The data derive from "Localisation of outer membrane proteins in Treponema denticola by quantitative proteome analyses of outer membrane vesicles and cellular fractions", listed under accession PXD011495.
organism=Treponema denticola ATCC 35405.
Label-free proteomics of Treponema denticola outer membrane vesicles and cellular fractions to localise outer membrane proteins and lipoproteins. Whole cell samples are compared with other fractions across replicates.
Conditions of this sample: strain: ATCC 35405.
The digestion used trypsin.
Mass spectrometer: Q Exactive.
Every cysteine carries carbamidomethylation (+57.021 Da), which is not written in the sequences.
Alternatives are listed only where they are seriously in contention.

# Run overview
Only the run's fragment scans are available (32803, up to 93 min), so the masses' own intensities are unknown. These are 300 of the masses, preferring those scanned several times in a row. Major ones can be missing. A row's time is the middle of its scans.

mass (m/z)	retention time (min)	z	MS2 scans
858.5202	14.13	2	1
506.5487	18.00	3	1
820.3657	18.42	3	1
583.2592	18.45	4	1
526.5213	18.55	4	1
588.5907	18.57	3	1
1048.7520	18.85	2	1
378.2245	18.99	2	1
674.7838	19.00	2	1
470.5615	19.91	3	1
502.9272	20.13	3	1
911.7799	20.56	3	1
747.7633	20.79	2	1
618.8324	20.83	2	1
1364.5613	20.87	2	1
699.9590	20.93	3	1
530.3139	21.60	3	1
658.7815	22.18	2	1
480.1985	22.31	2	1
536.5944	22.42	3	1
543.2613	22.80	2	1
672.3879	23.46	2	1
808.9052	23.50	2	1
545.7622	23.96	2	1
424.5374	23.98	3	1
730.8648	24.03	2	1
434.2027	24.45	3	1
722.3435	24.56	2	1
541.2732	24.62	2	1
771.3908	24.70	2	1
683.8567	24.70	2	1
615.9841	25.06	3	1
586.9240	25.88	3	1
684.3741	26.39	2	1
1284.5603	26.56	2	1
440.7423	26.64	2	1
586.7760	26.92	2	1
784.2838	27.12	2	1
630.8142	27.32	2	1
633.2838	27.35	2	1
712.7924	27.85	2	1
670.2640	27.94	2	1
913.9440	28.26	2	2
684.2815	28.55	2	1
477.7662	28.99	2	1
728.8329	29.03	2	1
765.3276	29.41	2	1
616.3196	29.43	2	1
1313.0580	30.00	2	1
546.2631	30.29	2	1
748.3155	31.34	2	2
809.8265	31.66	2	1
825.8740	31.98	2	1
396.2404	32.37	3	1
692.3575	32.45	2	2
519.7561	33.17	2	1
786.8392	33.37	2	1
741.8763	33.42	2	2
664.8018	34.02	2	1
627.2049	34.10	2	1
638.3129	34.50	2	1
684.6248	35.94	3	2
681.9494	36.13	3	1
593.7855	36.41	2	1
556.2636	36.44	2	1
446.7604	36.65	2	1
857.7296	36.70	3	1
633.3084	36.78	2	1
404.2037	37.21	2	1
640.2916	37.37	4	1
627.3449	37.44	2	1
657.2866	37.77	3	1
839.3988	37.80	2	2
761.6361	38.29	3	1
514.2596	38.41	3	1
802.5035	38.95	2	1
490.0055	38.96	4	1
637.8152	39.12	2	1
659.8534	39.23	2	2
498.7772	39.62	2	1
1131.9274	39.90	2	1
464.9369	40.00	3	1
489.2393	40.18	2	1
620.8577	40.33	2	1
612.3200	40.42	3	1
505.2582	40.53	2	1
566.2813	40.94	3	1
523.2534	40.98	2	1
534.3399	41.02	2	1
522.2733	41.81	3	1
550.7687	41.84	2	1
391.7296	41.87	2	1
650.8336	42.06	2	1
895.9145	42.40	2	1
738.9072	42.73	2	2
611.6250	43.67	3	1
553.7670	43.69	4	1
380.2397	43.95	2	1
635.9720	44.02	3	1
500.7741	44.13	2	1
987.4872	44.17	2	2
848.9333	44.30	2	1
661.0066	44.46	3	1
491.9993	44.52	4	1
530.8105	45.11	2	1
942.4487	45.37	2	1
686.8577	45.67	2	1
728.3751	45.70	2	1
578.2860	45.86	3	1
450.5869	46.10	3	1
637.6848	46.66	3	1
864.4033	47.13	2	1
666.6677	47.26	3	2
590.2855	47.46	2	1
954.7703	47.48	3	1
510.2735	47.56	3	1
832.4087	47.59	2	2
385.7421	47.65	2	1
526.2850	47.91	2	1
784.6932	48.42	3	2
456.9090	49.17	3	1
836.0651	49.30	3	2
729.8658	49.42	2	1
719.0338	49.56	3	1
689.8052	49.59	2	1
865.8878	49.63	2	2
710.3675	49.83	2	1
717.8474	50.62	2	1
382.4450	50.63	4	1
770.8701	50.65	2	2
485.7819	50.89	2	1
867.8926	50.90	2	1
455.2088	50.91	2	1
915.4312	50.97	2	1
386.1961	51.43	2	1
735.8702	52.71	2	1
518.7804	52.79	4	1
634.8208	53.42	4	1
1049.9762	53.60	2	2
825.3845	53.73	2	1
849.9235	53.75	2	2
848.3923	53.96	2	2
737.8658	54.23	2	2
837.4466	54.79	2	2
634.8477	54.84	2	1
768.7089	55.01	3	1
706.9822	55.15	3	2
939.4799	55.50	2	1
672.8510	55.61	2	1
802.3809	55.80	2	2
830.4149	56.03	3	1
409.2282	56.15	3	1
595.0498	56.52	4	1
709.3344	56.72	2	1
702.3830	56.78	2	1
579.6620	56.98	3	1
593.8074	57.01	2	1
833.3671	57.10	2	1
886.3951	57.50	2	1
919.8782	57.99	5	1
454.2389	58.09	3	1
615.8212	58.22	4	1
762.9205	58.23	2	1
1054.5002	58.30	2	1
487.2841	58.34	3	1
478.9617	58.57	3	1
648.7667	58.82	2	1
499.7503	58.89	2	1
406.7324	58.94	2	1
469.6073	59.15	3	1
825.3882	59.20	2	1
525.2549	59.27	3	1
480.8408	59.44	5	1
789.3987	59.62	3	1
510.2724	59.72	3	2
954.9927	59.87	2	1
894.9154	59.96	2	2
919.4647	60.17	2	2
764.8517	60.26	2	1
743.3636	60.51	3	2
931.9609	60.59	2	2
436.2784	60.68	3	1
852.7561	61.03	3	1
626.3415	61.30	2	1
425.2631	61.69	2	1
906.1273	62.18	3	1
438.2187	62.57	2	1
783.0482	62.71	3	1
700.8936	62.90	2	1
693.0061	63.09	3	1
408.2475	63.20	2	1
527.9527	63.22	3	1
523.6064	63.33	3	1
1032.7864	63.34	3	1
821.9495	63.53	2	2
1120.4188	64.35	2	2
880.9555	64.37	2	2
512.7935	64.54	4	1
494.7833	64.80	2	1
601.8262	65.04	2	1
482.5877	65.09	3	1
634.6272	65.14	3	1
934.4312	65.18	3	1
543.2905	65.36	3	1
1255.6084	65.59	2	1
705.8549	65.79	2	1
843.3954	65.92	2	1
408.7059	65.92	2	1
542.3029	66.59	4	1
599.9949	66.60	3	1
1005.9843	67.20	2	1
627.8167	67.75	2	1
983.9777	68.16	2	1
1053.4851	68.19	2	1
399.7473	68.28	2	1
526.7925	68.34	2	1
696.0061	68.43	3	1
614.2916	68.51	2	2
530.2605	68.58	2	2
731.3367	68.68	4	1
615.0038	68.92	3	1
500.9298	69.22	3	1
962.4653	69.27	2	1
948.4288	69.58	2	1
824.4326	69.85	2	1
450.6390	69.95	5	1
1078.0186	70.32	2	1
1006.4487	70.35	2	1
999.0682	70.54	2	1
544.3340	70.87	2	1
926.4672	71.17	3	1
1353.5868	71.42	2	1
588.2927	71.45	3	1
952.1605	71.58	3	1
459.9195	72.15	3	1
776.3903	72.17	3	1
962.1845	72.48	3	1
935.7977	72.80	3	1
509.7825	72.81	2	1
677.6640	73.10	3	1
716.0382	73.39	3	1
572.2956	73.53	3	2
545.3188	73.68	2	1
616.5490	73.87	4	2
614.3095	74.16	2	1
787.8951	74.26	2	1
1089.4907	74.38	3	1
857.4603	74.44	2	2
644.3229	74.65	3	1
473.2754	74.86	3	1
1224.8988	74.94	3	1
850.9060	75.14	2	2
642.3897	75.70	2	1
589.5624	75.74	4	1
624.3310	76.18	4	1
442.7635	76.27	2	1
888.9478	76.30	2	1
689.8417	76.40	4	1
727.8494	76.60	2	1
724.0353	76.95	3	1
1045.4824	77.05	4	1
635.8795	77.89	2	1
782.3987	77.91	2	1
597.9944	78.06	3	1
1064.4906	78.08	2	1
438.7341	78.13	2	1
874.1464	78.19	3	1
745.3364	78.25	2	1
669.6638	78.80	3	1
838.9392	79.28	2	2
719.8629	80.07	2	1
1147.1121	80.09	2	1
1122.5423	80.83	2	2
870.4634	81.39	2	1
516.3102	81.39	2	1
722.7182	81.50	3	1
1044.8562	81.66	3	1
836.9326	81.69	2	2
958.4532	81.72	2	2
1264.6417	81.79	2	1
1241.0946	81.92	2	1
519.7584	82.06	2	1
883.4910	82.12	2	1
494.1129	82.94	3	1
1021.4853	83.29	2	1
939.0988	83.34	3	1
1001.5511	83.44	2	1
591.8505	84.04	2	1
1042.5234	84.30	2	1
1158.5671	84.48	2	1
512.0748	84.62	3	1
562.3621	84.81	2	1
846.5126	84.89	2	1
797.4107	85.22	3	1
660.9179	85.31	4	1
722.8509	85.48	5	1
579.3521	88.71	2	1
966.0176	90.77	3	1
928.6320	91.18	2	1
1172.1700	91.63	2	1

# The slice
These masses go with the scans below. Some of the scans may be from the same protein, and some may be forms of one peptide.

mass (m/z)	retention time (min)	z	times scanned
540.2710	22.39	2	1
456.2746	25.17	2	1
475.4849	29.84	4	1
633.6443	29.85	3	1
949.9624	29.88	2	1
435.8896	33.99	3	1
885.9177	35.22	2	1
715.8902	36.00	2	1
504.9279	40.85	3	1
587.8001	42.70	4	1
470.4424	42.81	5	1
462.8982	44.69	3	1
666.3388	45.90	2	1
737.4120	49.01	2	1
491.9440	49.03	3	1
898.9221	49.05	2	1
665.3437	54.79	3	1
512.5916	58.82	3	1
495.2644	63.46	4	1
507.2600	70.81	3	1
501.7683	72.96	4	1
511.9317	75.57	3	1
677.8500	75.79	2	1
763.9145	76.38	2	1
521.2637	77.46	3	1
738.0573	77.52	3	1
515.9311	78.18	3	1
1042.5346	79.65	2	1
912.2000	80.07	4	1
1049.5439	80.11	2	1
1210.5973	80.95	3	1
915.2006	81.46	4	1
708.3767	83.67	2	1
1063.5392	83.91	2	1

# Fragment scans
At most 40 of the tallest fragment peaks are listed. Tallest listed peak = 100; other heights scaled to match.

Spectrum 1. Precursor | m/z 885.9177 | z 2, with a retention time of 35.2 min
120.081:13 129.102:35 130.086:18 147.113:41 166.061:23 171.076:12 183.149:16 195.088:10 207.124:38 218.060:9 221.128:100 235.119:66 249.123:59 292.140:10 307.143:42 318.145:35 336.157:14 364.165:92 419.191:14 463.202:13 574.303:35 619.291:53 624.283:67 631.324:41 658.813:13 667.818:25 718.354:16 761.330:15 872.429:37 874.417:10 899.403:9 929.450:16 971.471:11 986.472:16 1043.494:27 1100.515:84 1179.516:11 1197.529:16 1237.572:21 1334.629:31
Interpretation: TFSTPHGGGGPGSGPIGCK
ID confidence: 0.99
Not ruled out: none
Source protein: Probable glycine dehydrogenase (decarboxylating) subunit 2 (gcvPB, P62031)
Assignments:
a2	221.128
y3	364.165
y13	1100.515
int(PH)	235.119
b2	249.123
y14++	619.291
y2	307.143
y6	631.324
y1	147.113
int(PH-CO)	207.124
y9	872.429
y5	574.303
y1-H2O	129.102
b3-H2O	318.145
y15	1334.629
y12	1043.494
y15++	667.818
y14	1237.572
y1-NH3	130.086
y11	986.472
y10	929.450
b14	1197.529
y7	718.354
b3	336.157
b4-H2O	419.191
int(PHGGGG)	463.202
immonium F	120.081
y15-H2O++	658.813
b14-H2O	1179.516
int(HG)	195.088
int(PHG)	292.140
int(GC)	218.060
b10	899.403

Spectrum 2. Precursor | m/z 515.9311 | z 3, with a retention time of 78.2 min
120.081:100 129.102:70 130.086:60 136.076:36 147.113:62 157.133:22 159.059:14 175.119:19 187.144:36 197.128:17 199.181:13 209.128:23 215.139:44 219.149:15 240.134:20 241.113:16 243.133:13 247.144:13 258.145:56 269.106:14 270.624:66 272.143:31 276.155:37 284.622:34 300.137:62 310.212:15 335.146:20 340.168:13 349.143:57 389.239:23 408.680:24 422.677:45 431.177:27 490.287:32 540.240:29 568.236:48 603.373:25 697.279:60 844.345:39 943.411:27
Interpretation: [Delta:H(2)C(2)]-ICMHEFVLTLEK
ID confidence: 0.90
Not ruled out: none
Source protein: Probable glycine dehydrogenase (decarboxylating) subunit 2 (gcvPB, P62031)
Assignments:
immonium F	120.081
y1-H2O	129.102
y1	147.113
b2	300.137
b5	697.279
y1-NH3	130.086
b5++	349.143
y2-H2O	258.145
b4	568.236
b6++	422.677
int(LT)	215.139
b6	844.345
y2	276.155
int(LT-CO)	187.144
b4++	284.622
y4	490.287
a2	272.143
a4	540.240
b7	943.411
b3	431.177
y5	603.373
y3	389.239
int(LT-H2O)	197.128
int(MH-CO)	241.113
int(FV-CO)	219.149
int(MH)	269.106
int(LE)	243.133
int(FV)	247.144

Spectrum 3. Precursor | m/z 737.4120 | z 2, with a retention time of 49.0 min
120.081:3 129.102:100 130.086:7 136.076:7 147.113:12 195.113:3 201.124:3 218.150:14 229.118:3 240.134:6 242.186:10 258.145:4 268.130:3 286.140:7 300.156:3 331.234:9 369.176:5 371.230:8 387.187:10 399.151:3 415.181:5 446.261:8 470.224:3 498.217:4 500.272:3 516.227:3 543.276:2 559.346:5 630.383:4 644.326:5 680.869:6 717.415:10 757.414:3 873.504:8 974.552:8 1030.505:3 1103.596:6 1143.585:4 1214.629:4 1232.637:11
Interpretation: IKEETGVSALDIAK
ID confidence: 0.99
Not ruled out: none
Source protein: Probable glycine dehydrogenase (decarboxylating) subunit 2 (gcvPB, P62031)
Assignments:
y1-H2O	129.102
y2	218.150
y1	147.113
y12	1232.637
y7	717.415
int(KEE)	387.187
b2	242.186
y3	331.234
y10	974.552
b3	371.230
y4	446.261
y9	873.504
y1-NH3	130.086
int(KE-H2O)	240.134
y13++	680.869
y11	1103.596
y5	559.346
int(KEE-H2O)	369.176
y6	630.383
int(KE)	258.145
b11	1143.585
y12-H2O	1214.629
b4	500.272
y2-NH3	201.124
b7	757.414
int(ALD)	300.156
int(LD)	229.118

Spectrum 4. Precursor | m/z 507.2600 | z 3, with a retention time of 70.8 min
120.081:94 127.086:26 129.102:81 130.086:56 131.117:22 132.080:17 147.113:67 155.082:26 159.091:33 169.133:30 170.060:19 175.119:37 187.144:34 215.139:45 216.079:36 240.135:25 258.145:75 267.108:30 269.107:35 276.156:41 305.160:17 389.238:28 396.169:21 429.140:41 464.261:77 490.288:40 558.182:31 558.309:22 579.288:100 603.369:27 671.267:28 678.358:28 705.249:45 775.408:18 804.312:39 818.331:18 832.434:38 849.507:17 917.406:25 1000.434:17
Relative to scan 2, the neutral mass is about 26.01 Da lighter. Shared peaks include that scan's y1, y2, y3, y4 and y5. Shifted by that mass: that scan's b5 to 671.267, b6 to 818.331, b7 to 917.406.
Interpretation: ICMHEFVLTLEK
ID confidence: 0.99
Not ruled out: none
Source protein: Probable glycine dehydrogenase (decarboxylating) subunit 2 (gcvPB, P62031)
Assignments:
immonium F	120.081
y1-H2O	129.102
y2-H2O	258.145
y1	147.113
y1-NH3	130.086
int(CMH)	429.140
y2	276.156
y4	490.288
int(CMHE)	558.182
b5	671.267
y3	389.238
y5	603.369
b7	917.406
y9++	558.309
b6	818.331
y7	849.507

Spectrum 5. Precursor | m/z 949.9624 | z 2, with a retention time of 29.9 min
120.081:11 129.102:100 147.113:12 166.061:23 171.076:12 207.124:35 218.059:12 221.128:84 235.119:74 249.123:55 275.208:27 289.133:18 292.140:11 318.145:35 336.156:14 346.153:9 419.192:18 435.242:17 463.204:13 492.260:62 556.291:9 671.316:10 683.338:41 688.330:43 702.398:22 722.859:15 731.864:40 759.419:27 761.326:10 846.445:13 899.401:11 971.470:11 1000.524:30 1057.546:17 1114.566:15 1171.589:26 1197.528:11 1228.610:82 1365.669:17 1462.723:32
Against scan 1, this peptide measures about 128.09 Da heavier. The peaks in common include that scan's b2, b3, b10, b14 and y1. Shifted by that mass: that scan's y2 to 435.242 (y3 here), y3 to 492.260 (y4 here), y5 to 702.398 (y6 here), y6 to 759.419 (y7 here), y7 to 846.445 (y8 here).
Interpretation: TFSTPHGGGGPGSGPIGCKK
ID confidence: 0.99
Not ruled out: none
Source protein: Probable glycine dehydrogenase (decarboxylating) subunit 2 (gcvPB, P62031)
Assignments:
y1-H2O	129.102
a2	221.128
y14	1228.610
int(PH)	235.119
y4	492.260
b2	249.123
y15++	683.338
y16++	731.864
b3-H2O	318.145
int(PH-CO)	207.124
y16	1462.723
y10	1000.524
y7	759.419
y2	275.208
y13	1171.589
y6	702.398
b4-H2O	419.192
int(CK)	289.133
y3	435.242
y15	1365.669
y11	1057.546
y12	1114.566
y16-H2O++	722.859
b3	336.156
y8	846.445
int(PHGGGG)	463.204
int(GC)	218.059
y1	147.113
b14	1197.528
b10	899.401
int(PHG)	292.140
immonium F	120.081
b6	671.316
int(GCK)	346.153
int(PIGCK)	556.291

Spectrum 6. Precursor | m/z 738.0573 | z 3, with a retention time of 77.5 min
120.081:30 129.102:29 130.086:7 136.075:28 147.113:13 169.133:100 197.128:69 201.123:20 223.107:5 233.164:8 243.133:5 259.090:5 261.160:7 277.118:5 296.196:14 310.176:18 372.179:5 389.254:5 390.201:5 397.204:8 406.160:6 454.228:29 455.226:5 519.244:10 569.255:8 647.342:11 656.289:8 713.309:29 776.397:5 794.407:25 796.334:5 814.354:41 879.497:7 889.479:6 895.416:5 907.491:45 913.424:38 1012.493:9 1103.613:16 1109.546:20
Interpretation: KFLEEFLPVPVVTGSDGSYK
ID confidence: 0.99
Not ruled out: none
Source protein: Probable glycine dehydrogenase (decarboxylating) subunit 2 (gcvPB, P62031)
Assignments:
int(PV-CO)	169.133
int(PV)	197.128
b7	907.491
y8	814.354
y9	913.424
immonium F	120.081
y7	713.309
y1-H2O	129.102
y4	454.228
immonium Y	136.075
b6	794.407
y11	1109.546
int(VT)	201.123
y2	310.176
b9	1103.613
int(VPV)	296.196
y1	147.113
b5	647.342
int(FLEE)	519.244
y10	1012.493
y3	397.204
y5	569.255
y6	656.289
int(FL-CO)	233.164
y1-NH3	130.086
a7	879.497
int(FL)	261.160
b7-H2O	889.479
int(EEF)	406.160
int(LEE)	372.179
int(FLE)	390.201
int(LE)	243.133
y9-H2O	895.416
b3	389.254
b6-H2O	776.397
int(EE)	259.090
int(EF)	277.118

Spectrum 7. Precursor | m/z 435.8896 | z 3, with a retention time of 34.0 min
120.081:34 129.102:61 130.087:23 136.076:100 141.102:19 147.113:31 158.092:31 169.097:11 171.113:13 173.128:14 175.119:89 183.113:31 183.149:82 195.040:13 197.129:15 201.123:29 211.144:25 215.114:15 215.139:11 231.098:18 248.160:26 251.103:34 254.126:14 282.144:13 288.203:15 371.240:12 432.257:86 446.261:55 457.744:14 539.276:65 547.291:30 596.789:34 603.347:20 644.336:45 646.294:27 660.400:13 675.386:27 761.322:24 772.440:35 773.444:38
Interpretation: LDYNRPDSIGR
ID confidence: 0.99
Not ruled out: none
Source protein: Probable glycine dehydrogenase (decarboxylating) subunit 2 (gcvPB, P62031)
Assignments:
immonium Y	136.076
y1	175.119
y4	432.257
y9++	539.276
y6	644.336
y10++	596.789
y1-NH3	158.092
a2	201.123
y2-NH3	215.114
y8++	457.744
int(IG)	171.113

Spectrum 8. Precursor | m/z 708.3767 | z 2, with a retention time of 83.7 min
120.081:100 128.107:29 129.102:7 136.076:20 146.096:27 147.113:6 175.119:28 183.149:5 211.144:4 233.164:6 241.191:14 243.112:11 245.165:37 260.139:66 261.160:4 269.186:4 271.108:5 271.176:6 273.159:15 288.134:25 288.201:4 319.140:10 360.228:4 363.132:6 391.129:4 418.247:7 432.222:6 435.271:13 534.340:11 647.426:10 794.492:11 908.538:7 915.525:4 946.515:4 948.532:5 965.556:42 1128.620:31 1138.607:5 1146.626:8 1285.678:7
Interpretation: [Delta:H(2)C(2)]-NFYGNFLVFLR
ID confidence: 0.85
Not ruled out: none
Source protein: Probable glycine dehydrogenase (decarboxylating) subunit 2 (gcvPB, P62031)
Assignments:
immonium F	120.081
a2	260.139
y8	965.556
y9	1128.620
y1	175.119
b2	288.134
immonium Y	136.076
y3	435.271
y4	534.340
y6	794.492
int(GNF)	319.140
y5	647.426
y3-NH3	418.247
y7	908.538
int(GNFL)	432.222
int(FL-CO)	233.164
y2-NH3	271.176
y8-NH3	948.532
b2-NH3	271.108
int(FLV)	360.228
y2	288.201
int(FL)	261.160

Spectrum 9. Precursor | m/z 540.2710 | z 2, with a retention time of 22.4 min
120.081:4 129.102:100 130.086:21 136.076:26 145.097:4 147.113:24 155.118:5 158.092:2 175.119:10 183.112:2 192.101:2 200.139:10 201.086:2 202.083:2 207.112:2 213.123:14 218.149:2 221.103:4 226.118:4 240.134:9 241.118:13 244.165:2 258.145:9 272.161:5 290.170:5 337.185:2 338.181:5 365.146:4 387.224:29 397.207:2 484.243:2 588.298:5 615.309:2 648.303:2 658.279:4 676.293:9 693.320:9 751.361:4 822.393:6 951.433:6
Interpretation: KEAYSNPE[Methyl]K
ID confidence: 0.90
Not ruled out: none
Source protein: Probable glycine dehydrogenase (decarboxylating) subunit 2 (gcvPB, P62031)
Assignments:
y1-H2O	129.102
y3	387.224
immonium Y	136.076
y1	147.113
y1-NH3	130.086
b2-NH3	241.118
b2	258.145
b6-NH3	676.293
b6	693.320
b2-H2O	240.134
y7	822.393
y8	951.433
y2-H2O	272.161
y5	588.298
y2	290.170
y6	751.361
int(YSN)	365.146
int(SN)	202.083
int(EA)	201.086
y4-NH3	484.243

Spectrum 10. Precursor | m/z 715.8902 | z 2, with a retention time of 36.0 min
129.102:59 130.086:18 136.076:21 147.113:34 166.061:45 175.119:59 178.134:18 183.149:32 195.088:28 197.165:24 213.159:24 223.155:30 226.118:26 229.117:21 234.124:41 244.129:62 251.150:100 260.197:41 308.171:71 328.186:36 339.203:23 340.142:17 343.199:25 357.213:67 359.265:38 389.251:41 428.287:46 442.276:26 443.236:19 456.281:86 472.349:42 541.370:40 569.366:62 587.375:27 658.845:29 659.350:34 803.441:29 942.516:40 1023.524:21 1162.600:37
Interpretation: LHGYPYTRPIGR at M+1
ID confidence: 0.90
Not ruled out: none
Source protein: Probable glycine dehydrogenase (decarboxylating) subunit 2 (gcvPB, P62031)
Assignments:
b2	251.150
b3	308.171
y1	175.119
y8-NH3	942.516
y10-NH3	1162.600
y11++ M+1	659.350
a2	223.155
y11++	658.845
y4	442.276
immonium Y	136.076

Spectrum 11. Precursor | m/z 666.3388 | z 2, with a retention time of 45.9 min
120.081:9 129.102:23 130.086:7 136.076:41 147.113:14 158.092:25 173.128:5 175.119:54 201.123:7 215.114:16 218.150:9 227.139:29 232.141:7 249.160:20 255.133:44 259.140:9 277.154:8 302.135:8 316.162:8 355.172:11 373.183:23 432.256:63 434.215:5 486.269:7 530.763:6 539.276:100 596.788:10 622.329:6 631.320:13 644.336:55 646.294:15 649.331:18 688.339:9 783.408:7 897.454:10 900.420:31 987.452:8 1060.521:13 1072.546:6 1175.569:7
Relative to scan 7, the neutral mass is about 26.02 Da heavier. Shared peaks include scan 7's y1, y4, y6, y9++ and y10++.
Interpretation: [Delta:H(2)C(2)]-LDYNRPDSIGR
ID confidence: 0.90
Not ruled out: none
Source protein: Probable glycine dehydrogenase (decarboxylating) subunit 2 (gcvPB, P62031)
Assignments:
y9++	539.276
y4	432.256
y6	644.336
y1	175.119
b2	255.133
immonium Y	136.076
b7	900.420
a2	227.139
y1-NH3	158.092
y2-NH3	215.114
y9-NH3	1060.521
y8-NH3	897.454
y10++	596.788
b5	688.339
b8	987.452
y7-NH3	783.408
int(SI)	201.123
y2	232.141
y9-NH3++	530.763
int(YNR)	434.215
int(SI-CO)	173.128

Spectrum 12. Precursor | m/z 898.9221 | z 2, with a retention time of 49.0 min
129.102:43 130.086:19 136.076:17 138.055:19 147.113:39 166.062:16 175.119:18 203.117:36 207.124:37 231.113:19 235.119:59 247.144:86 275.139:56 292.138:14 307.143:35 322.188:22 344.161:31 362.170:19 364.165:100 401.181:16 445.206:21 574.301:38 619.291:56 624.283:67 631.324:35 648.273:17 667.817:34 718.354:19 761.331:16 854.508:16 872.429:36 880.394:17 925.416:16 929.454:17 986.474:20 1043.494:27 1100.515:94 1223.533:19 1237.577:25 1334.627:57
Compared with scan 1, the neutral mass is about 26.01 Da heavier. The peaks in common include scan 1's y10, y11, y12, y13, y14, y14++, y15 and y15++. Moved by the same mass: that scan's b2 to 275.139, b3 to 362.170, b10 to 925.416, b14 to 1223.533.
Interpretation: [Delta:H(2)C(2)]-TFSTPHGGGGPGSGPIGCK
ID confidence: 0.85
Not ruled out: none
Source protein: Probable glycine dehydrogenase (decarboxylating) subunit 2 (gcvPB, P62031)
Assignments:
y3	364.165
y13	1100.515
a2	247.144
int(PH)	235.119
y15	1334.627
y14++	619.291
b2	275.139
y1-H2O	129.102
y1	147.113
y5	574.301
int(PH-CO)	207.124
y9	872.429
y6	631.324
y2	307.143
y15++	667.817
b3-H2O	344.161
y12	1043.494
y14	1237.577
b4-H2O	445.206
y11	986.474
y7	718.354
b3	362.170
b14	1223.533
y1-NH3	130.086
y10	929.454
b10	925.416
int(PHG)	292.138

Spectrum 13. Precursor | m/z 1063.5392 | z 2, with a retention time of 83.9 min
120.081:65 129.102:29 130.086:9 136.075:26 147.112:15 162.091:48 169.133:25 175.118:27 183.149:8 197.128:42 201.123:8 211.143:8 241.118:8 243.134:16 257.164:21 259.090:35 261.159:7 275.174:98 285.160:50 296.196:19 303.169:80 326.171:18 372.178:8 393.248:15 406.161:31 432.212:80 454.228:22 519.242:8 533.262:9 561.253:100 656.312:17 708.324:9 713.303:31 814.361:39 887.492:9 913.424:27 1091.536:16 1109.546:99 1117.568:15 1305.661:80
Relative to scan 6, the neutral mass is about 86.09 Da lighter. The peaks in common include scan 6's y1, y4, y7, y8, y9 and y11. Shifted by that mass: scan 6's b3 to 303.169 (b2 here), b5 to 561.253 (b4 here), b6 to 708.324 (b5 here).
Interpretation: [Acetyl]-FLEEFLPVPVVTGSDGSYK
ID confidence: 0.90
Not ruled out: none
Source protein: Probable glycine dehydrogenase (decarboxylating) subunit 2 (gcvPB, P62031)
Assignments:
b4	561.253
y11	1109.546
a2	275.174
y13	1305.661
b2	303.169
b3	432.212
immonium F	120.081
b2-H2O	285.160
a1	162.091
int(PV)	197.128
y8	814.361
int(EE)	259.090
int(EEF)	406.161
y7	713.303
y1-H2O	129.102
y9	913.424
immonium Y	136.075
int(PV-CO)	169.133
y4	454.228
int(VPV)	296.196
int(LE)	243.134
y11-H2O	1091.536
y1	147.112
int(PVPV)	393.248
a4	533.262
b5	708.324
y1-NH3	130.086
int(LEE)	372.178
int(LEEF)	519.242
int(LP-CO)	183.149
int(VT)	201.123
int(LP)	211.143
int(FL)	261.159

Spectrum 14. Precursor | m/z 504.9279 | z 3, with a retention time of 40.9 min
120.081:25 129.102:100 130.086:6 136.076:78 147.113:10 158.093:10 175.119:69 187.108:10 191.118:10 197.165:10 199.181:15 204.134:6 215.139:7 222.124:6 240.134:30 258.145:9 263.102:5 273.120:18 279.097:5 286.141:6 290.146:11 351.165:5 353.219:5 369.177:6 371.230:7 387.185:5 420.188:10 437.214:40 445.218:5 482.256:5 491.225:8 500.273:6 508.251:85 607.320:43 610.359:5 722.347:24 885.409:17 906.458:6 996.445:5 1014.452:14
Interpretation: KLEKEYDVAFDR
ID confidence: 0.98
Not ruled out: none
Source protein: Probable glycine dehydrogenase (decarboxylating) subunit 2 (gcvPB, P62031)
Assignments:
y4	508.251
immonium Y	136.076
y1	175.119
y5	607.320
y3	437.214
int(EK-H2O)	240.134
immonium F	120.081
y6	722.347
y2-NH3	273.120
y7	885.409
y8	1014.452
y2	290.146
y1-NH3	158.093
y3-NH3	420.188
int(EK)	258.145
y4-NH3	491.225
b3	371.230
int(EKE-H2O)	369.177
int(LEKE)	500.273
b7	906.458
int(DVA)	286.141
int(YD)	279.097
int(EKE)	387.185
b5-H2O	610.359
b7-NH3++	445.218
y8-H2O	996.445
b3-H2O	353.219
int(FD)	263.102

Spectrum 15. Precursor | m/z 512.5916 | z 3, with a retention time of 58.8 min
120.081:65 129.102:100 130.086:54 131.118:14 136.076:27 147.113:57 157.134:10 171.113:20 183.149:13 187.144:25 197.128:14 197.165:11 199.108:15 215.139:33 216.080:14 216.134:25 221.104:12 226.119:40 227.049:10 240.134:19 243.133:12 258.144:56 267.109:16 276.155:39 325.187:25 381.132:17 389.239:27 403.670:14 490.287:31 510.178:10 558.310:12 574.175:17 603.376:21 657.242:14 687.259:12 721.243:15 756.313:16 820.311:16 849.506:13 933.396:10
Against scan 4, this peptide measures about 15.99 Da heavier. Shared peaks include that scan's y1, y2, y3, y4, y5, y7 and y9++. Shifted by that mass: that scan's b5 to 687.259, b7 to 933.396.
Interpretation: ICM[Oxidation]HEFVLTLEK
ID confidence: 0.99
Not ruled out: none
Source protein: Probable glycine dehydrogenase (decarboxylating) subunit 2 (gcvPB, P62031)
Assignments:
y1-H2O	129.102
immonium F	120.081
y1	147.113
y2-H2O	258.144
y1-NH3	130.086
y2	276.155
int(LT)	215.139
y4	490.287
y3	389.239
int(LT-CO)	187.144
y5	603.376
int(CM[Oxidation]HE)	574.175
int(HE)	267.109
int(LT-H2O)	197.128
y7	849.506
y9++	558.310
b5	687.259
int(LE)	243.133
b7	933.396

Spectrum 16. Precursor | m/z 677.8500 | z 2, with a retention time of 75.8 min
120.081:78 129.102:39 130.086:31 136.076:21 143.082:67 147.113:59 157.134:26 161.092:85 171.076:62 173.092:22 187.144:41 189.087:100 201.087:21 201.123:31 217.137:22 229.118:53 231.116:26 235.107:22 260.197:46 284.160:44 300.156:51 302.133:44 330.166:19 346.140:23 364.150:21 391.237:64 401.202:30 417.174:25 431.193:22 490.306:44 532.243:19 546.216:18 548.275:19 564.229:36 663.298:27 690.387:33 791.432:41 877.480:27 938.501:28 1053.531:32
Interpretation: STLDFTAEVMIK
ID confidence: 0.99
Not ruled out: none
Source protein: Probable glycine dehydrogenase (decarboxylating) subunit 2 (gcvPB, P62031)
Assignments:
b2	189.087
a2	161.092
immonium F	120.081
y3	391.237
b2-H2O	171.076
y1	147.113
int(LD)	229.118
int(AEV)	300.156
y2	260.197
int(TAE)	302.133
y4	490.306
b3-H2O	284.160
y7	791.432
y1-H2O	129.102
y6	690.387
y9	1053.531
y1-NH3	130.086
int(LD-CO)	201.123
int(TAEV)	401.202
y8	938.501
int(VM)	231.116
int(DFT-H2O)	346.140
int(AEVM)	431.193
int(TA)	173.092
int(AE)	201.087
int(DFT)	364.150
int(TLD)	330.166

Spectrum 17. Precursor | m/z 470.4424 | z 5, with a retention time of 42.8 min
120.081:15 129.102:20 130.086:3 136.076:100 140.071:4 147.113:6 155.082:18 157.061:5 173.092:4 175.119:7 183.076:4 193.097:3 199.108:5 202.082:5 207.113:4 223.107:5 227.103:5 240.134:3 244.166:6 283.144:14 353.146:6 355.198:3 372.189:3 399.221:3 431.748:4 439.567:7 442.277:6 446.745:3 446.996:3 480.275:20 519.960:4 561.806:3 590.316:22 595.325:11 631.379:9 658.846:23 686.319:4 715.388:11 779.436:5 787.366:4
Interpretation: EAYSNPEKLHGYPYTRPIGR
ID confidence: 0.99
Not ruled out: none
Source protein: Probable glycine dehydrogenase (decarboxylating) subunit 2 (gcvPB, P62031)
Assignments:
immonium Y	136.076
y11++	658.846
y10++	590.316
y8++	480.275
y12++	715.388
y15+++	595.325
y1	175.119
y11+++	439.567
y4	442.277
y13++	779.436
int(PE-CO)	199.108
int(PE)	227.103
int(SN)	202.082
b2-H2O	183.076
a2	173.092
y7++	431.748
y13+++	519.960
b12-H2O++	686.319
y9++	561.806
int(PEK)	355.198

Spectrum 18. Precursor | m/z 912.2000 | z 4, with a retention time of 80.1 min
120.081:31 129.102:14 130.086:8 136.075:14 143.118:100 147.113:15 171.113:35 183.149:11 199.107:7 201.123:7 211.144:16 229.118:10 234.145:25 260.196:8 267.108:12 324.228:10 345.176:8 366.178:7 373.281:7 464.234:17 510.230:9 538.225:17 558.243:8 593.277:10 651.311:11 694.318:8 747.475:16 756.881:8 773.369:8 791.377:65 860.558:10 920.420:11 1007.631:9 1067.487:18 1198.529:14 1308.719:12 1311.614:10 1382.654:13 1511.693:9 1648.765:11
Interpretation: GLIDDGIHPPTM[Oxidation]YFPLIVHEALMFEPTETESK at M+2
ID confidence: 0.85
Not ruled out: none
Source protein: Probable glycine dehydrogenase (decarboxylating) subunit 2 (gcvPB, P62031)
Assignments:
a2	143.118
y7	791.377
b2	171.113
immonium F	120.081
y2	234.145
y9	1067.487
y4	464.234
int(PL)	211.144
y1	147.113
y10	1198.529
immonium Y	136.075
y1-H2O	129.102
y12	1382.654
int(HE)	267.108
y8	920.420
y14	1648.765
int(PL-CO)	183.149
int(PLI)	324.228
int(ID)	229.118
y11	1311.614
y5	593.277
y13	1511.693
y7-H2O	773.369
y3-H2O	345.176
int(PTETE)	558.243
y1-NH3	130.086
int(ID-CO)	201.123
int(PT)	199.107
int(VHE)	366.178

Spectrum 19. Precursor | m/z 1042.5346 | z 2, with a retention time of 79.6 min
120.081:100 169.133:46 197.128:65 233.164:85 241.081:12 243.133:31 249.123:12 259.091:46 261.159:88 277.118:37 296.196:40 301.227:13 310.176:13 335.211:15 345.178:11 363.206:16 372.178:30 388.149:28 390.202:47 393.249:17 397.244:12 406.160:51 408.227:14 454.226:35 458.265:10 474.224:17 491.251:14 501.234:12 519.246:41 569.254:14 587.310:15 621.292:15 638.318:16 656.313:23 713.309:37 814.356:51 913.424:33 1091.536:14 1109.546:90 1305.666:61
Against scan 13, the neutral mass is about 42.01 Da lighter. Recurring here: scan 13's y4, y7, y8, y9, y11 and y13. Shifted by that mass: scan 13's b2 to 261.159, b3 to 390.202, b4 to 519.246.
Interpretation: FLEEFLPVPVVTGSDGSYK
ID confidence: 0.99
Not ruled out: none
Source protein: Probable glycine dehydrogenase (decarboxylating) subunit 2 (gcvPB, P62031)
Assignments:
immonium F	120.081
y11	1109.546
b2	261.159
a2	233.164
int(PV)	197.128
y13	1305.666
y8	814.356
int(EEF)	406.160
b3	390.202
int(PV-CO)	169.133
int(EE)	259.091
b4	519.246
int(VPV)	296.196
y7	713.309
int(EF)	277.118
y4	454.226
y9	913.424
int(LE)	243.133
int(LEE)	372.178
int(EEF-H2O)	388.149
int(PVPV)	393.249
y5	569.254
y11-H2O	1091.536
a4	491.251
y2	310.176
int(EE-H2O)	241.081
int(PVVT)	397.244
b4-H2O	501.234
int(EF-CO)	249.123
int(VTGS)	345.178

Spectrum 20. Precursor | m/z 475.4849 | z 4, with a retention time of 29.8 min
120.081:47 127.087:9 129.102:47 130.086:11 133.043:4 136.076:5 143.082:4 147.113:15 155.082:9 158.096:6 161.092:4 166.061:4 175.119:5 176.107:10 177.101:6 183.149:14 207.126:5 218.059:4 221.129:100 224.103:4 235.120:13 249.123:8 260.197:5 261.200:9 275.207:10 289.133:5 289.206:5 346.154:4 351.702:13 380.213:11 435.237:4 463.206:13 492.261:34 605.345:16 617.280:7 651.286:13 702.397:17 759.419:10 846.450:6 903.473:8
Same neutral mass as scan 5, at another charge and at about the same time. Recurring here: scan 5's b2, y1, y2, y3, y4, y6, y7 and y8.
Interpretation: TFSTPHGGGGPGSGPIGCKK
ID confidence: 0.99
Not ruled out: none
Source protein: Probable glycine dehydrogenase (decarboxylating) subunit 2 (gcvPB, P62031)
Assignments:
a2	221.129
y1-H2O	129.102
immonium F	120.081
y4	492.261
y6	702.397
y5	605.345
y1	147.113
int(PH)	235.120
y6++	351.702
int(PHGGGG)	463.206
y7++	380.213
y1-NH3	130.086
y7	759.419
y2	275.207
int(GP)	155.082
int(GP-CO)	127.087
y9	903.473
b2	249.123
y8	846.450
int(CK)	289.133
int(PH-CO)	207.126
int(GC)	218.059
y3	435.237
int(GCK)	346.154
immonium C(cam)	133.043

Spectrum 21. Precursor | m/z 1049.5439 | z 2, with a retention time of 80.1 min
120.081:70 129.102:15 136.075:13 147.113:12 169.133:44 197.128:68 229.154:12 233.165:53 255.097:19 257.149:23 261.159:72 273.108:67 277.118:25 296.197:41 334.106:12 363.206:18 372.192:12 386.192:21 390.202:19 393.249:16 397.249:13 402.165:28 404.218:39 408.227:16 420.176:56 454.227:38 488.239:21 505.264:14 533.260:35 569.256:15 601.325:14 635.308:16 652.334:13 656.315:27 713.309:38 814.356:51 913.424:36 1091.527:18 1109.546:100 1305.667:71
Compared with scan 19, the neutral mass is about 14.02 Da heavier. Recurring here: scan 19's b3, y4, y5, y7, y8, y9, y11 and y13. Moved by the same mass: that scan's b4 to 533.260.
Interpretation: FLEE[Methyl]FLPVPVVTGSDGSYK
ID confidence: 0.65
Not ruled out: FLE[Methyl]EFLPVPVVTGSDGSYK (confidence 0.20)
Source protein: Probable glycine dehydrogenase (decarboxylating) subunit 2 (gcvPB, P62031)
Assignments (top candidate):
y11	1109.546
b2	261.159
y13	1305.667
immonium F	120.081
int(PV)	197.128
int(EE[Methyl])	273.108
int(EE[Methyl]F)	420.176
a2	233.165
y8	814.356
int(PV-CO)	169.133
int(VPV)	296.197
int(E[Methyl]FL)	404.218
y7	713.309
y4	454.227
y9	913.424
b4	533.260
int(EE[Methyl]F-H2O)	402.165
int(LEE[Methyl])	386.192
b3	390.202
int(EE[Methyl]-H2O)	255.097
y11-H2O	1091.527
int(PVPV)	393.249
y5	569.256
y1-H2O	129.102
a4	505.264
immonium Y	136.075
b3-H2O	372.192
y1	147.113

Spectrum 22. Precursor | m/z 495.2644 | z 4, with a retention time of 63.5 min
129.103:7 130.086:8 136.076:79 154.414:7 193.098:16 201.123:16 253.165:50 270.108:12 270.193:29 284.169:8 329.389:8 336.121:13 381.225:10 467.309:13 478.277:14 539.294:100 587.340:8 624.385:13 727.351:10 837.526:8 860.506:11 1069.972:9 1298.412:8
Interpretation: LRPGDMGYDIVHLNLHK
ID confidence: 0.90
Not ruled out: none
Source protein: Probable glycine dehydrogenase (decarboxylating) subunit 2 (gcvPB, P62031)
Assignments:
b5	539.294
immonium Y	136.076
b2-NH3	253.165
b2	270.193
int(HLNL)	478.277
y5	624.385
int(GYD)	336.121
int(PGD)	270.108
y7	860.506
b7	727.351
y6++	381.225
y2	284.169
y1-NH3	130.086
y1-H2O	129.103

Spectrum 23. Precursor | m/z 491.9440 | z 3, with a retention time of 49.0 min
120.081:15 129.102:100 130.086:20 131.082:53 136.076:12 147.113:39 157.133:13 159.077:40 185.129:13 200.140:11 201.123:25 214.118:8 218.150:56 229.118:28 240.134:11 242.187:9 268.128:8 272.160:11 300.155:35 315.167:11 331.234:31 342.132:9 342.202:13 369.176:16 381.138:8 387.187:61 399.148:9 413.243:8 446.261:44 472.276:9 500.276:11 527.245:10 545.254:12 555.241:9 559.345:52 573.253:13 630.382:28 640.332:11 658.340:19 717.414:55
Same neutral mass as scan 3, in a different charge state and at about the same time. Recurring here: that scan's b4, y1, y2, y3, y4, y5, y6 and y7.
Interpretation: IKEETGVSALDIAK
ID confidence: 0.99
Not ruled out: none
Source protein: Probable glycine dehydrogenase (decarboxylating) subunit 2 (gcvPB, P62031)
Assignments:
y1-H2O	129.102
int(KEE)	387.187
y2	218.150
y7	717.414
int(TG-CO)	131.082
y5	559.345
y4	446.261
int(TG)	159.077
y1	147.113
int(ALD)	300.155
y3	331.234
int(LD)	229.118
y6	630.382
y2-NH3	201.123
y1-NH3	130.086
b6	658.340
int(KEE-H2O)	369.176
int(LDI)	342.202
int(AL-CO)	157.133
int(AL)	185.129
y2-H2O	200.140
b4	500.276
int(SAL)	272.160
b6-H2O	640.332
int(GVSA)	315.167
b2	242.187
a4	472.276

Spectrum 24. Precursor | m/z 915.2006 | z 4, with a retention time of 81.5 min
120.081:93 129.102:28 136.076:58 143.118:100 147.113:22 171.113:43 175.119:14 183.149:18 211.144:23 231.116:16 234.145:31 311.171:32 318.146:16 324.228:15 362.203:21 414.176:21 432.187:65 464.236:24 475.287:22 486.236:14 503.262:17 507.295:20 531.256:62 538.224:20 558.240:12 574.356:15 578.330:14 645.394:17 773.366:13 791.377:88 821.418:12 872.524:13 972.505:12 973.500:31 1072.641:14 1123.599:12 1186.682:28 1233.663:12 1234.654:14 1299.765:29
Interpretation: GLIDDGIHPPTMYFPLIVHEALM[Oxidation]FE[Methyl]PTETESK
ID confidence: 0.15
Not ruled out: GLIDDGIHPPTMYFPLIVHE[Methyl]ALM[Oxidation]FEPTETESK (confidence 0.15)
Source protein: Probable glycine dehydrogenase (decarboxylating) subunit 2 (gcvPB, P62031), if the peptide is right
Assignments (top candidate):
a2	143.118
immonium F	120.081
y7	791.377
immonium Y	136.076
b2	171.113
y2	234.145
y1-H2O	129.102
y4	464.236
int(PL)	211.144
y1	147.113
int(PL-CO)	183.149
int(PLI)	324.228
y7-H2O	773.366
b8	821.418
int(PTETE)	558.240

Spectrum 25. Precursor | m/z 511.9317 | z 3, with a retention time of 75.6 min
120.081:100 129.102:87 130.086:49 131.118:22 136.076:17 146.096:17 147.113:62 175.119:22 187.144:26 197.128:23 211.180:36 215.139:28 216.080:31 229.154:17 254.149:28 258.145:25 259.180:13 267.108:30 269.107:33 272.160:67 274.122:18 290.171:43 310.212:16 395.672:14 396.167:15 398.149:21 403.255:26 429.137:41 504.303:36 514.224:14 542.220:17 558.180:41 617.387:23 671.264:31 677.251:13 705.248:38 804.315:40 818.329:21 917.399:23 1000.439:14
Relative to scan 4, the neutral mass is about 14.02 Da heavier. Recurring here: that scan's b5, b6, b7 and y1. Shifted by that mass: that scan's y2 to 290.171, y3 to 403.255, y4 to 504.303, y5 to 617.387.
Interpretation: ICMHEFVLTLE[Methyl]K
ID confidence: 0.90
Not ruled out: none
Source protein: Probable glycine dehydrogenase (decarboxylating) subunit 2 (gcvPB, P62031)
Assignments:
immonium F	120.081
y1-H2O	129.102
y2-H2O	272.160
y1	147.113
y1-NH3	130.086
y2	290.171
int(CMH)	429.137
int(CMHE)	558.180
y4	504.303
int(MH)	269.107
b5	671.264
int(HE)	267.108
int(LT)	215.139
y3	403.255
int(LT-CO)	187.144
b7	917.399
y5	617.387
int(LT-H2O)	197.128
int(MHE)	398.149
b6	818.329
b2	274.122
b4	542.220
a4	514.224

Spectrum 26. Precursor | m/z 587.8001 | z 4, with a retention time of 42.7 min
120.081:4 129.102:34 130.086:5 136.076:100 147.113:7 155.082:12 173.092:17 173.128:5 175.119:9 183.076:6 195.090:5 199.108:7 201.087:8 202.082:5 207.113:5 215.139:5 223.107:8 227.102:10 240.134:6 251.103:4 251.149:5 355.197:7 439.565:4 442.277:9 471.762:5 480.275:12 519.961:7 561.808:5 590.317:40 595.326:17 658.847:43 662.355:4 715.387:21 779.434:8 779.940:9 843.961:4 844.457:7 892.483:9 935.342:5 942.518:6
Same neutral mass as scan 17, at another charge and at about the same time. Shared peaks include that scan's y9++, y10++, y11++, y11+++, y12++, y13++, y13+++ and y15+++.
Interpretation: EAYSNPEKLHGYPYTRPIGR
ID confidence: 0.99
Not ruled out: none
Source protein: Probable glycine dehydrogenase (decarboxylating) subunit 2 (gcvPB, P62031)
Assignments:
immonium Y	136.076
y11++	658.847
y10++	590.317
y12++	715.387
y15+++	595.326
a2	173.092
y8++	480.275
int(PE)	227.102
y4	442.277
y15++	892.483
y1	175.119
y13++ M+1	779.940
y13++	779.434
b2	201.087
int(YS-CO)	223.107
int(PEK)	355.197
int(PE-CO)	199.108
y13+++	519.961
y14++ M+1	844.457
y8-NH3	942.518
b2-H2O	183.076
int(HG)	195.090
y9++	561.808
int(SN)	202.082
int(LH)	251.149
y8-NH3++	471.762
y11+++	439.565
y14++	843.961
int(YS)	251.103
y17+++	662.355

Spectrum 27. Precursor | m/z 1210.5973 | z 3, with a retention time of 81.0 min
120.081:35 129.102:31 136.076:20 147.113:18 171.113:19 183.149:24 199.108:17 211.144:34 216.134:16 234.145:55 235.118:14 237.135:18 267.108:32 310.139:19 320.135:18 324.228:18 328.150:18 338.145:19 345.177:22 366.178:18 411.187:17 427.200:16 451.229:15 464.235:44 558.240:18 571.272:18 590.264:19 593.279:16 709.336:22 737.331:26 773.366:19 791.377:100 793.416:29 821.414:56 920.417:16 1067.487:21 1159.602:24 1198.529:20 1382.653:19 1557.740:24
Interpretation: GLIDDGIHPPTMYFPLIVHEALMFEPTETESK at M+2
ID confidence: 0.90
Not ruled out: none
Source protein: Probable glycine dehydrogenase (decarboxylating) subunit 2 (gcvPB, P62031)
Assignments:
y7	791.377
b8	821.414
y2	234.145
y4	464.235
immonium F	120.081
int(PL)	211.144
int(HE)	267.108
y1-H2O	129.102
a8	793.416
int(PPTMYF)	737.331
b14	1557.740
int(PL-CO)	183.149
y3-H2O	345.177
y9	1067.487
y10	1198.529
immonium Y	136.076
int(PPTMY)	590.264
b2	171.113
y7-H2O	773.366
int(EPT-H2O)	310.139
int(HEA)	338.145
y12	1382.653
b6	571.272
int(HEA-H2O)	320.135
y1	147.113
int(VH)	237.135
int(PLI)	324.228
int(VHE)	366.178
int(PTETE)	558.240
int(EPT)	328.150
int(PT)	199.108
y8	920.417
y5	593.279
y2-H2O	216.134
int(PPTM)	427.200
int(HEAL)	451.229
int(HP)	235.118

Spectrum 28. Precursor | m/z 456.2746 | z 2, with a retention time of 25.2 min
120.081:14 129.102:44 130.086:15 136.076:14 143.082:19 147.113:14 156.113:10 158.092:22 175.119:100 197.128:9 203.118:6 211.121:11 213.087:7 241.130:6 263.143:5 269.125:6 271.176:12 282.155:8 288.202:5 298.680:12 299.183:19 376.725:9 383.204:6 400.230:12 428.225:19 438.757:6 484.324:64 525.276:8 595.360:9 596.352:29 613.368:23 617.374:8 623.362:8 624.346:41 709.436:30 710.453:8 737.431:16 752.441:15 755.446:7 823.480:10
Interpretation: AAREPVLR
ID confidence: 0.99
Not ruled out: none
Source protein: Probable glycine dehydrogenase (decarboxylating) subunit 2 (gcvPB, P62031)
Assignments:
y1	175.119
y4	484.324
b6	624.346
a7	709.436
a6	596.352
y5	613.368
y1-NH3	158.092
b2	143.082
b3	299.183
b4	428.225
b7	737.431
y6-NH3	752.441
a4	400.230
y2-NH3	271.176
y7-NH3	823.480
int(PV)	197.128
y6-NH3++	376.725
y5-H2O	595.360
b3-NH3	282.155
b5	525.276
int(REP)	383.204
y2	288.202
b5++	263.143

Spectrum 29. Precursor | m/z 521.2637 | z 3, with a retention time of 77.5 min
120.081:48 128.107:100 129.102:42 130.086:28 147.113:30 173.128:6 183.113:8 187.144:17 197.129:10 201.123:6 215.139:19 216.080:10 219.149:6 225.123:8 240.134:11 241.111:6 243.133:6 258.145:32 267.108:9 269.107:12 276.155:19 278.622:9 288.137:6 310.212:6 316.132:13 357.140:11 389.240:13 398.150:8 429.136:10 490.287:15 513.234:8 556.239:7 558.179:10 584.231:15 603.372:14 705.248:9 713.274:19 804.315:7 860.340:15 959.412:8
Compared with scan 4, the neutral mass is about 42.01 Da heavier. Recurring here: scan 4's y1, y2, y3, y4 and y5. Shifted by that mass: that scan's b5 to 713.274, b6 to 860.340, b7 to 959.412.
Interpretation: [Acetyl]-ICMHEFVLTLEK
ID confidence: 0.90
Not ruled out: none
Source protein: Probable glycine dehydrogenase (decarboxylating) subunit 2 (gcvPB, P62031)
Assignments:
a1	128.107
immonium F	120.081
y1-H2O	129.102
y2-H2O	258.145
y1	147.113
y1-NH3	130.086
b5	713.274
y2	276.155
int(LT)	215.139
int(LT-CO)	187.144
b6	860.340
b4	584.231
y4	490.287
y5	603.372
y3	389.240
b2	316.132
int(MH)	269.107
b5++	357.140
int(CMH)	429.136
int(LT-H2O)	197.129
int(CMHE)	558.179
int(HE)	267.108
int(MHE)	398.150
int(LE-H2O)	225.123
b7	959.412
a4	556.239
int(MH-CO)	241.111
int(LE)	243.133
a2	288.137

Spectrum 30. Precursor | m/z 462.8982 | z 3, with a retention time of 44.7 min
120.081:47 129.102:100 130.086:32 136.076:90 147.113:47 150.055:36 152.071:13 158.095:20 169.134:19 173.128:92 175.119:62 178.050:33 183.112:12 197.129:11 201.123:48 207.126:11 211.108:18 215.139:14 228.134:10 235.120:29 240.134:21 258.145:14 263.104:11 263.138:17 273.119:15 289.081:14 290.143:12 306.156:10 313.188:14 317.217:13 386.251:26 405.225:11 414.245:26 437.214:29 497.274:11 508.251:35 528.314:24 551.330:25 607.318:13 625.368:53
Interpretation: LEKEYDVAFDR at M+2
ID confidence: 0.99
Not ruled out: none
Source protein: Probable glycine dehydrogenase (decarboxylating) subunit 2 (gcvPB, P62031)
Assignments:
immonium Y	136.076
y1	175.119
immonium F	120.081
y4	508.251
y3	437.214
y1-NH3	158.095
y2-NH3	273.119
a2	215.139
y5	607.318
y2	290.143

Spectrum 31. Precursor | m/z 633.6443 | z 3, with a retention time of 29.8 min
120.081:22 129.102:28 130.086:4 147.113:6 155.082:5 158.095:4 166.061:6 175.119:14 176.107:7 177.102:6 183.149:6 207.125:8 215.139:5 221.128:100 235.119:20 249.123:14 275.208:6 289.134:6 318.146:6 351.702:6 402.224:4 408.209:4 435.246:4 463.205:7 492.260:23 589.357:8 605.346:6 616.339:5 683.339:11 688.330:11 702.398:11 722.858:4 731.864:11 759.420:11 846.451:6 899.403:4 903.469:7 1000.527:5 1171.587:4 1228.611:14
Same neutral mass as scan 20, at another charge and at about the same time. Recurring here: that scan's y2, y4, y5, y6, y6++, y7, y8 and y9.
Interpretation: TFSTPHGGGGPGSGPIGCKK
ID confidence: 0.99
Not ruled out: none
Source protein: Probable glycine dehydrogenase (decarboxylating) subunit 2 (gcvPB, P62031)
Assignments:
a2	221.128
y1-H2O	129.102
y4	492.260
immonium F	120.081
int(PH)	235.119
b2	249.123
y14	1228.611
y6	702.398
y15++	683.339
y7	759.420
y16++	731.864
int(PH-CO)	207.125
y9	903.469
int(PHGGGG)	463.205
y5	605.346
y2	275.208
y6++	351.702
y1	147.113
b3-H2O	318.146
int(CK)	289.134
y8	846.451
int(GP)	155.082
y10	1000.527
y16-H2O++	722.858
b10	899.403
y1-NH3	130.086
y13	1171.587

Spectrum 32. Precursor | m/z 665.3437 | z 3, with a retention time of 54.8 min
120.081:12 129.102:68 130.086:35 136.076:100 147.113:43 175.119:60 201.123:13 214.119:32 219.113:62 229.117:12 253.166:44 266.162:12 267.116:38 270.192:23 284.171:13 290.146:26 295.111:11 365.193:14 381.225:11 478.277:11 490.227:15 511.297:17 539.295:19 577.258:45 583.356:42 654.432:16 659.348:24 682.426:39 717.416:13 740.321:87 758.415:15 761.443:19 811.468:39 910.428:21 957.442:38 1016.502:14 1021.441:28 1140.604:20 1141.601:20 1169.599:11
Against scan 22, this peptide measures about 15.98 Da heavier. The peaks in common include that scan's b2, b5, y2 and y6++.
Interpretation: LRPGDM[Oxidation]GYDIVHLNLHK
ID confidence: 0.90
Not ruled out: none
Source protein: Probable glycine dehydrogenase (decarboxylating) subunit 2 (gcvPB, P62031)
Assignments:
immonium Y	136.076
y1-H2O	129.102
b3-H2O++	175.119
b2-NH3	253.166
y1	147.113
b9-CH4SO	957.442
y1-NH3	130.086
b9	1021.441
p-H2O+++	659.348
b2	270.192
y6	761.443
b5	539.295
y4	511.297
int(HLN)	365.193
y2	284.171
y2-H2O	266.162
int(HLNL)	478.277
b11-CH4SO	1169.599
y6++	381.225

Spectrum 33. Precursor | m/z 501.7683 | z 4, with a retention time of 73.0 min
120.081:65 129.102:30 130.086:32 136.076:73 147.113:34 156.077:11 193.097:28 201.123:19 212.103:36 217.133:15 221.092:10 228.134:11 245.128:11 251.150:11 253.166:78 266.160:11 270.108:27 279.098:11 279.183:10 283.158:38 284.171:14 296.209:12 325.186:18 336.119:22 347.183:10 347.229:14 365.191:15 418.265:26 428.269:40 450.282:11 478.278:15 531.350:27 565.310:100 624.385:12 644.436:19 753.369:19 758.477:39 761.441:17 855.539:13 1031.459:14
Compared with scan 22, this peptide measures about 26.02 Da heavier. Shared peaks include scan 22's y2 and y5. Shifted by that mass: that scan's b2 to 296.209, b5 to 565.310, b7 to 753.369.
Interpretation: [Delta:H(2)C(2)]-LRPGDMGYDIVHLNLHK
ID confidence: 0.85
Not ruled out: none
Source protein: Probable glycine dehydrogenase (decarboxylating) subunit 2 (gcvPB, P62031)
Assignments:
b5	565.310
immonium Y	136.076
b5++	283.158
y1	147.113
y1-NH3	130.086
y1-H2O	129.102
int(PGD)	270.108
int(GYD)	336.119
b7	753.369
y6	761.441
int(HLN)	365.191
b4-NH3++	217.133
int(HLNL)	478.278
b9	1031.459
y2	284.171
b2	296.209
y5	624.385
b4	450.282
y2-H2O	266.160
b2-NH3	279.183

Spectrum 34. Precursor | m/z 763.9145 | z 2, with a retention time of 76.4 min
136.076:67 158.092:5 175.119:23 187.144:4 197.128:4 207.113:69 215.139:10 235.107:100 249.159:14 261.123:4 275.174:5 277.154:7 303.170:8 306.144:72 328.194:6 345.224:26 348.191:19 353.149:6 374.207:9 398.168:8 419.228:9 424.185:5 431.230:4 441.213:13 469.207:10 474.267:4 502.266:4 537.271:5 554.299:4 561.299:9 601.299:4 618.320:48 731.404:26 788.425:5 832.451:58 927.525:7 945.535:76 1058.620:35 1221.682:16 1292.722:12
Interpretation: AYAYILTLGSEGIR
ID confidence: 0.99
Not ruled out: none
Source protein: Probable glycine dehydrogenase (decarboxylating) subunit 2 (gcvPB, P62031)
Assignments:
b2	235.107
y9	945.535
b3	306.144
a2	207.113
immonium Y	136.076
y8	832.451
y6	618.320
y10	1058.620
y3	345.224
y7	731.404
y1	175.119
int(AYI)	348.191
y11	1221.682
int(YI-CO)	249.159
a4	441.213
y12	1292.722
int(LT)	215.139
b4	469.207
y5	561.299
int(YAY)	398.168
int(YI)	277.154
y9-H2O	927.525
y3-NH3	328.194
y1-NH3	158.092
y4	474.267
int(LT-CO)	187.144
y6-NH3	601.299
int(LT-H2O)	197.128

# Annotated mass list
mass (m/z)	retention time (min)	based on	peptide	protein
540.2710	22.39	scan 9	KEAYSNPE[Methyl]K	gcvPB
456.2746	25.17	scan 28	AAREPVLR	gcvPB
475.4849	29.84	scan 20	TFSTPHGGGGPGSGPIGCKK	gcvPB
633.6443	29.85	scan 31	TFSTPHGGGGPGSGPIGCKK	gcvPB
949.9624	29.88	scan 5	TFSTPHGGGGPGSGPIGCKK	gcvPB
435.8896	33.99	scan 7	LDYNRPDSIGR	gcvPB
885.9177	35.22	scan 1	TFSTPHGGGGPGSGPIGCK	gcvPB
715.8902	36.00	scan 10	LHGYPYTRPIGR at M+1	gcvPB
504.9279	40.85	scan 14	KLEKEYDVAFDR	gcvPB
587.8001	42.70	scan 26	EAYSNPEKLHGYPYTRPIGR	gcvPB
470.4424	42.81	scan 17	EAYSNPEKLHGYPYTRPIGR	gcvPB
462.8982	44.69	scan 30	LEKEYDVAFDR at M+2	gcvPB
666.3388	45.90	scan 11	[Delta:H(2)C(2)]-LDYNRPDSIGR	gcvPB
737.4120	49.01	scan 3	IKEETGVSALDIAK	gcvPB
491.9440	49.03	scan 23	IKEETGVSALDIAK	gcvPB
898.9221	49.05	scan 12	[Delta:H(2)C(2)]-TFSTPHGGGGPGSGPIGCK	gcvPB
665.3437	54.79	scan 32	LRPGDM[Oxidation]GYDIVHLNLHK	gcvPB
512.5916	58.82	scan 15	ICM[Oxidation]HEFVLTLEK	gcvPB
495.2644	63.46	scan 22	LRPGDMGYDIVHLNLHK	gcvPB
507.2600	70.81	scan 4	ICMHEFVLTLEK	gcvPB
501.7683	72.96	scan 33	[Delta:H(2)C(2)]-LRPGDMGYDIVHLNLHK	gcvPB
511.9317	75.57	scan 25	ICMHEFVLTLE[Methyl]K	gcvPB
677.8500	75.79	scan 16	STLDFTAEVMIK	gcvPB
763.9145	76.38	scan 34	AYAYILTLGSEGIR	gcvPB
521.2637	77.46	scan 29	[Acetyl]-ICMHEFVLTLEK	gcvPB
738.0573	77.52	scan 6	KFLEEFLPVPVVTGSDGSYK	gcvPB
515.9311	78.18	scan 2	[Delta:H(2)C(2)]-ICMHEFVLTLEK	gcvPB
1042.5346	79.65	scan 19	FLEEFLPVPVVTGSDGSYK	gcvPB
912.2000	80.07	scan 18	GLIDDGIHPPTM[Oxidation]YFPLIVHEALMFEPTETESK at M+2	gcvPB
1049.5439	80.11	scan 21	FLEE[Methyl]FLPVPVVTGSDGSYK (site uncertain)	gcvPB
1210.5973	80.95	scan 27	GLIDDGIHPPTMYFPLIVHEALMFEPTETESK at M+2	gcvPB
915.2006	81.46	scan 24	GLIDDGIHPPTMYFPLIVHEALM[Oxidation]FE[Methyl]PTETESK (only a guess)	gcvPB, if the peptide is right
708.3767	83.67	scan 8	[Delta:H(2)C(2)]-NFYGNFLVFLR	gcvPB
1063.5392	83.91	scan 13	[Acetyl]-FLEEFLPVPVVTGSDGSYK	gcvPB

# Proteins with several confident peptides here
- Scans 1, 2, 3, 4, 5, 6, 7, 8, 9, 10, 11, 12, 13, 14, 15, 16, 17, 18, 19, 20, 21, 22, 23, 25, 26, 27, 28, 29, 30, 31, 32, 33 and 34: 18 peptides of Probable glycine dehydrogenase (decarboxylating) subunit 2 (gcvPB, P62031). These scans cover residues 248-314, 317-341, 357-438, 441-461 and 467-474 of its 482 residues. Scan 24 may belong here too.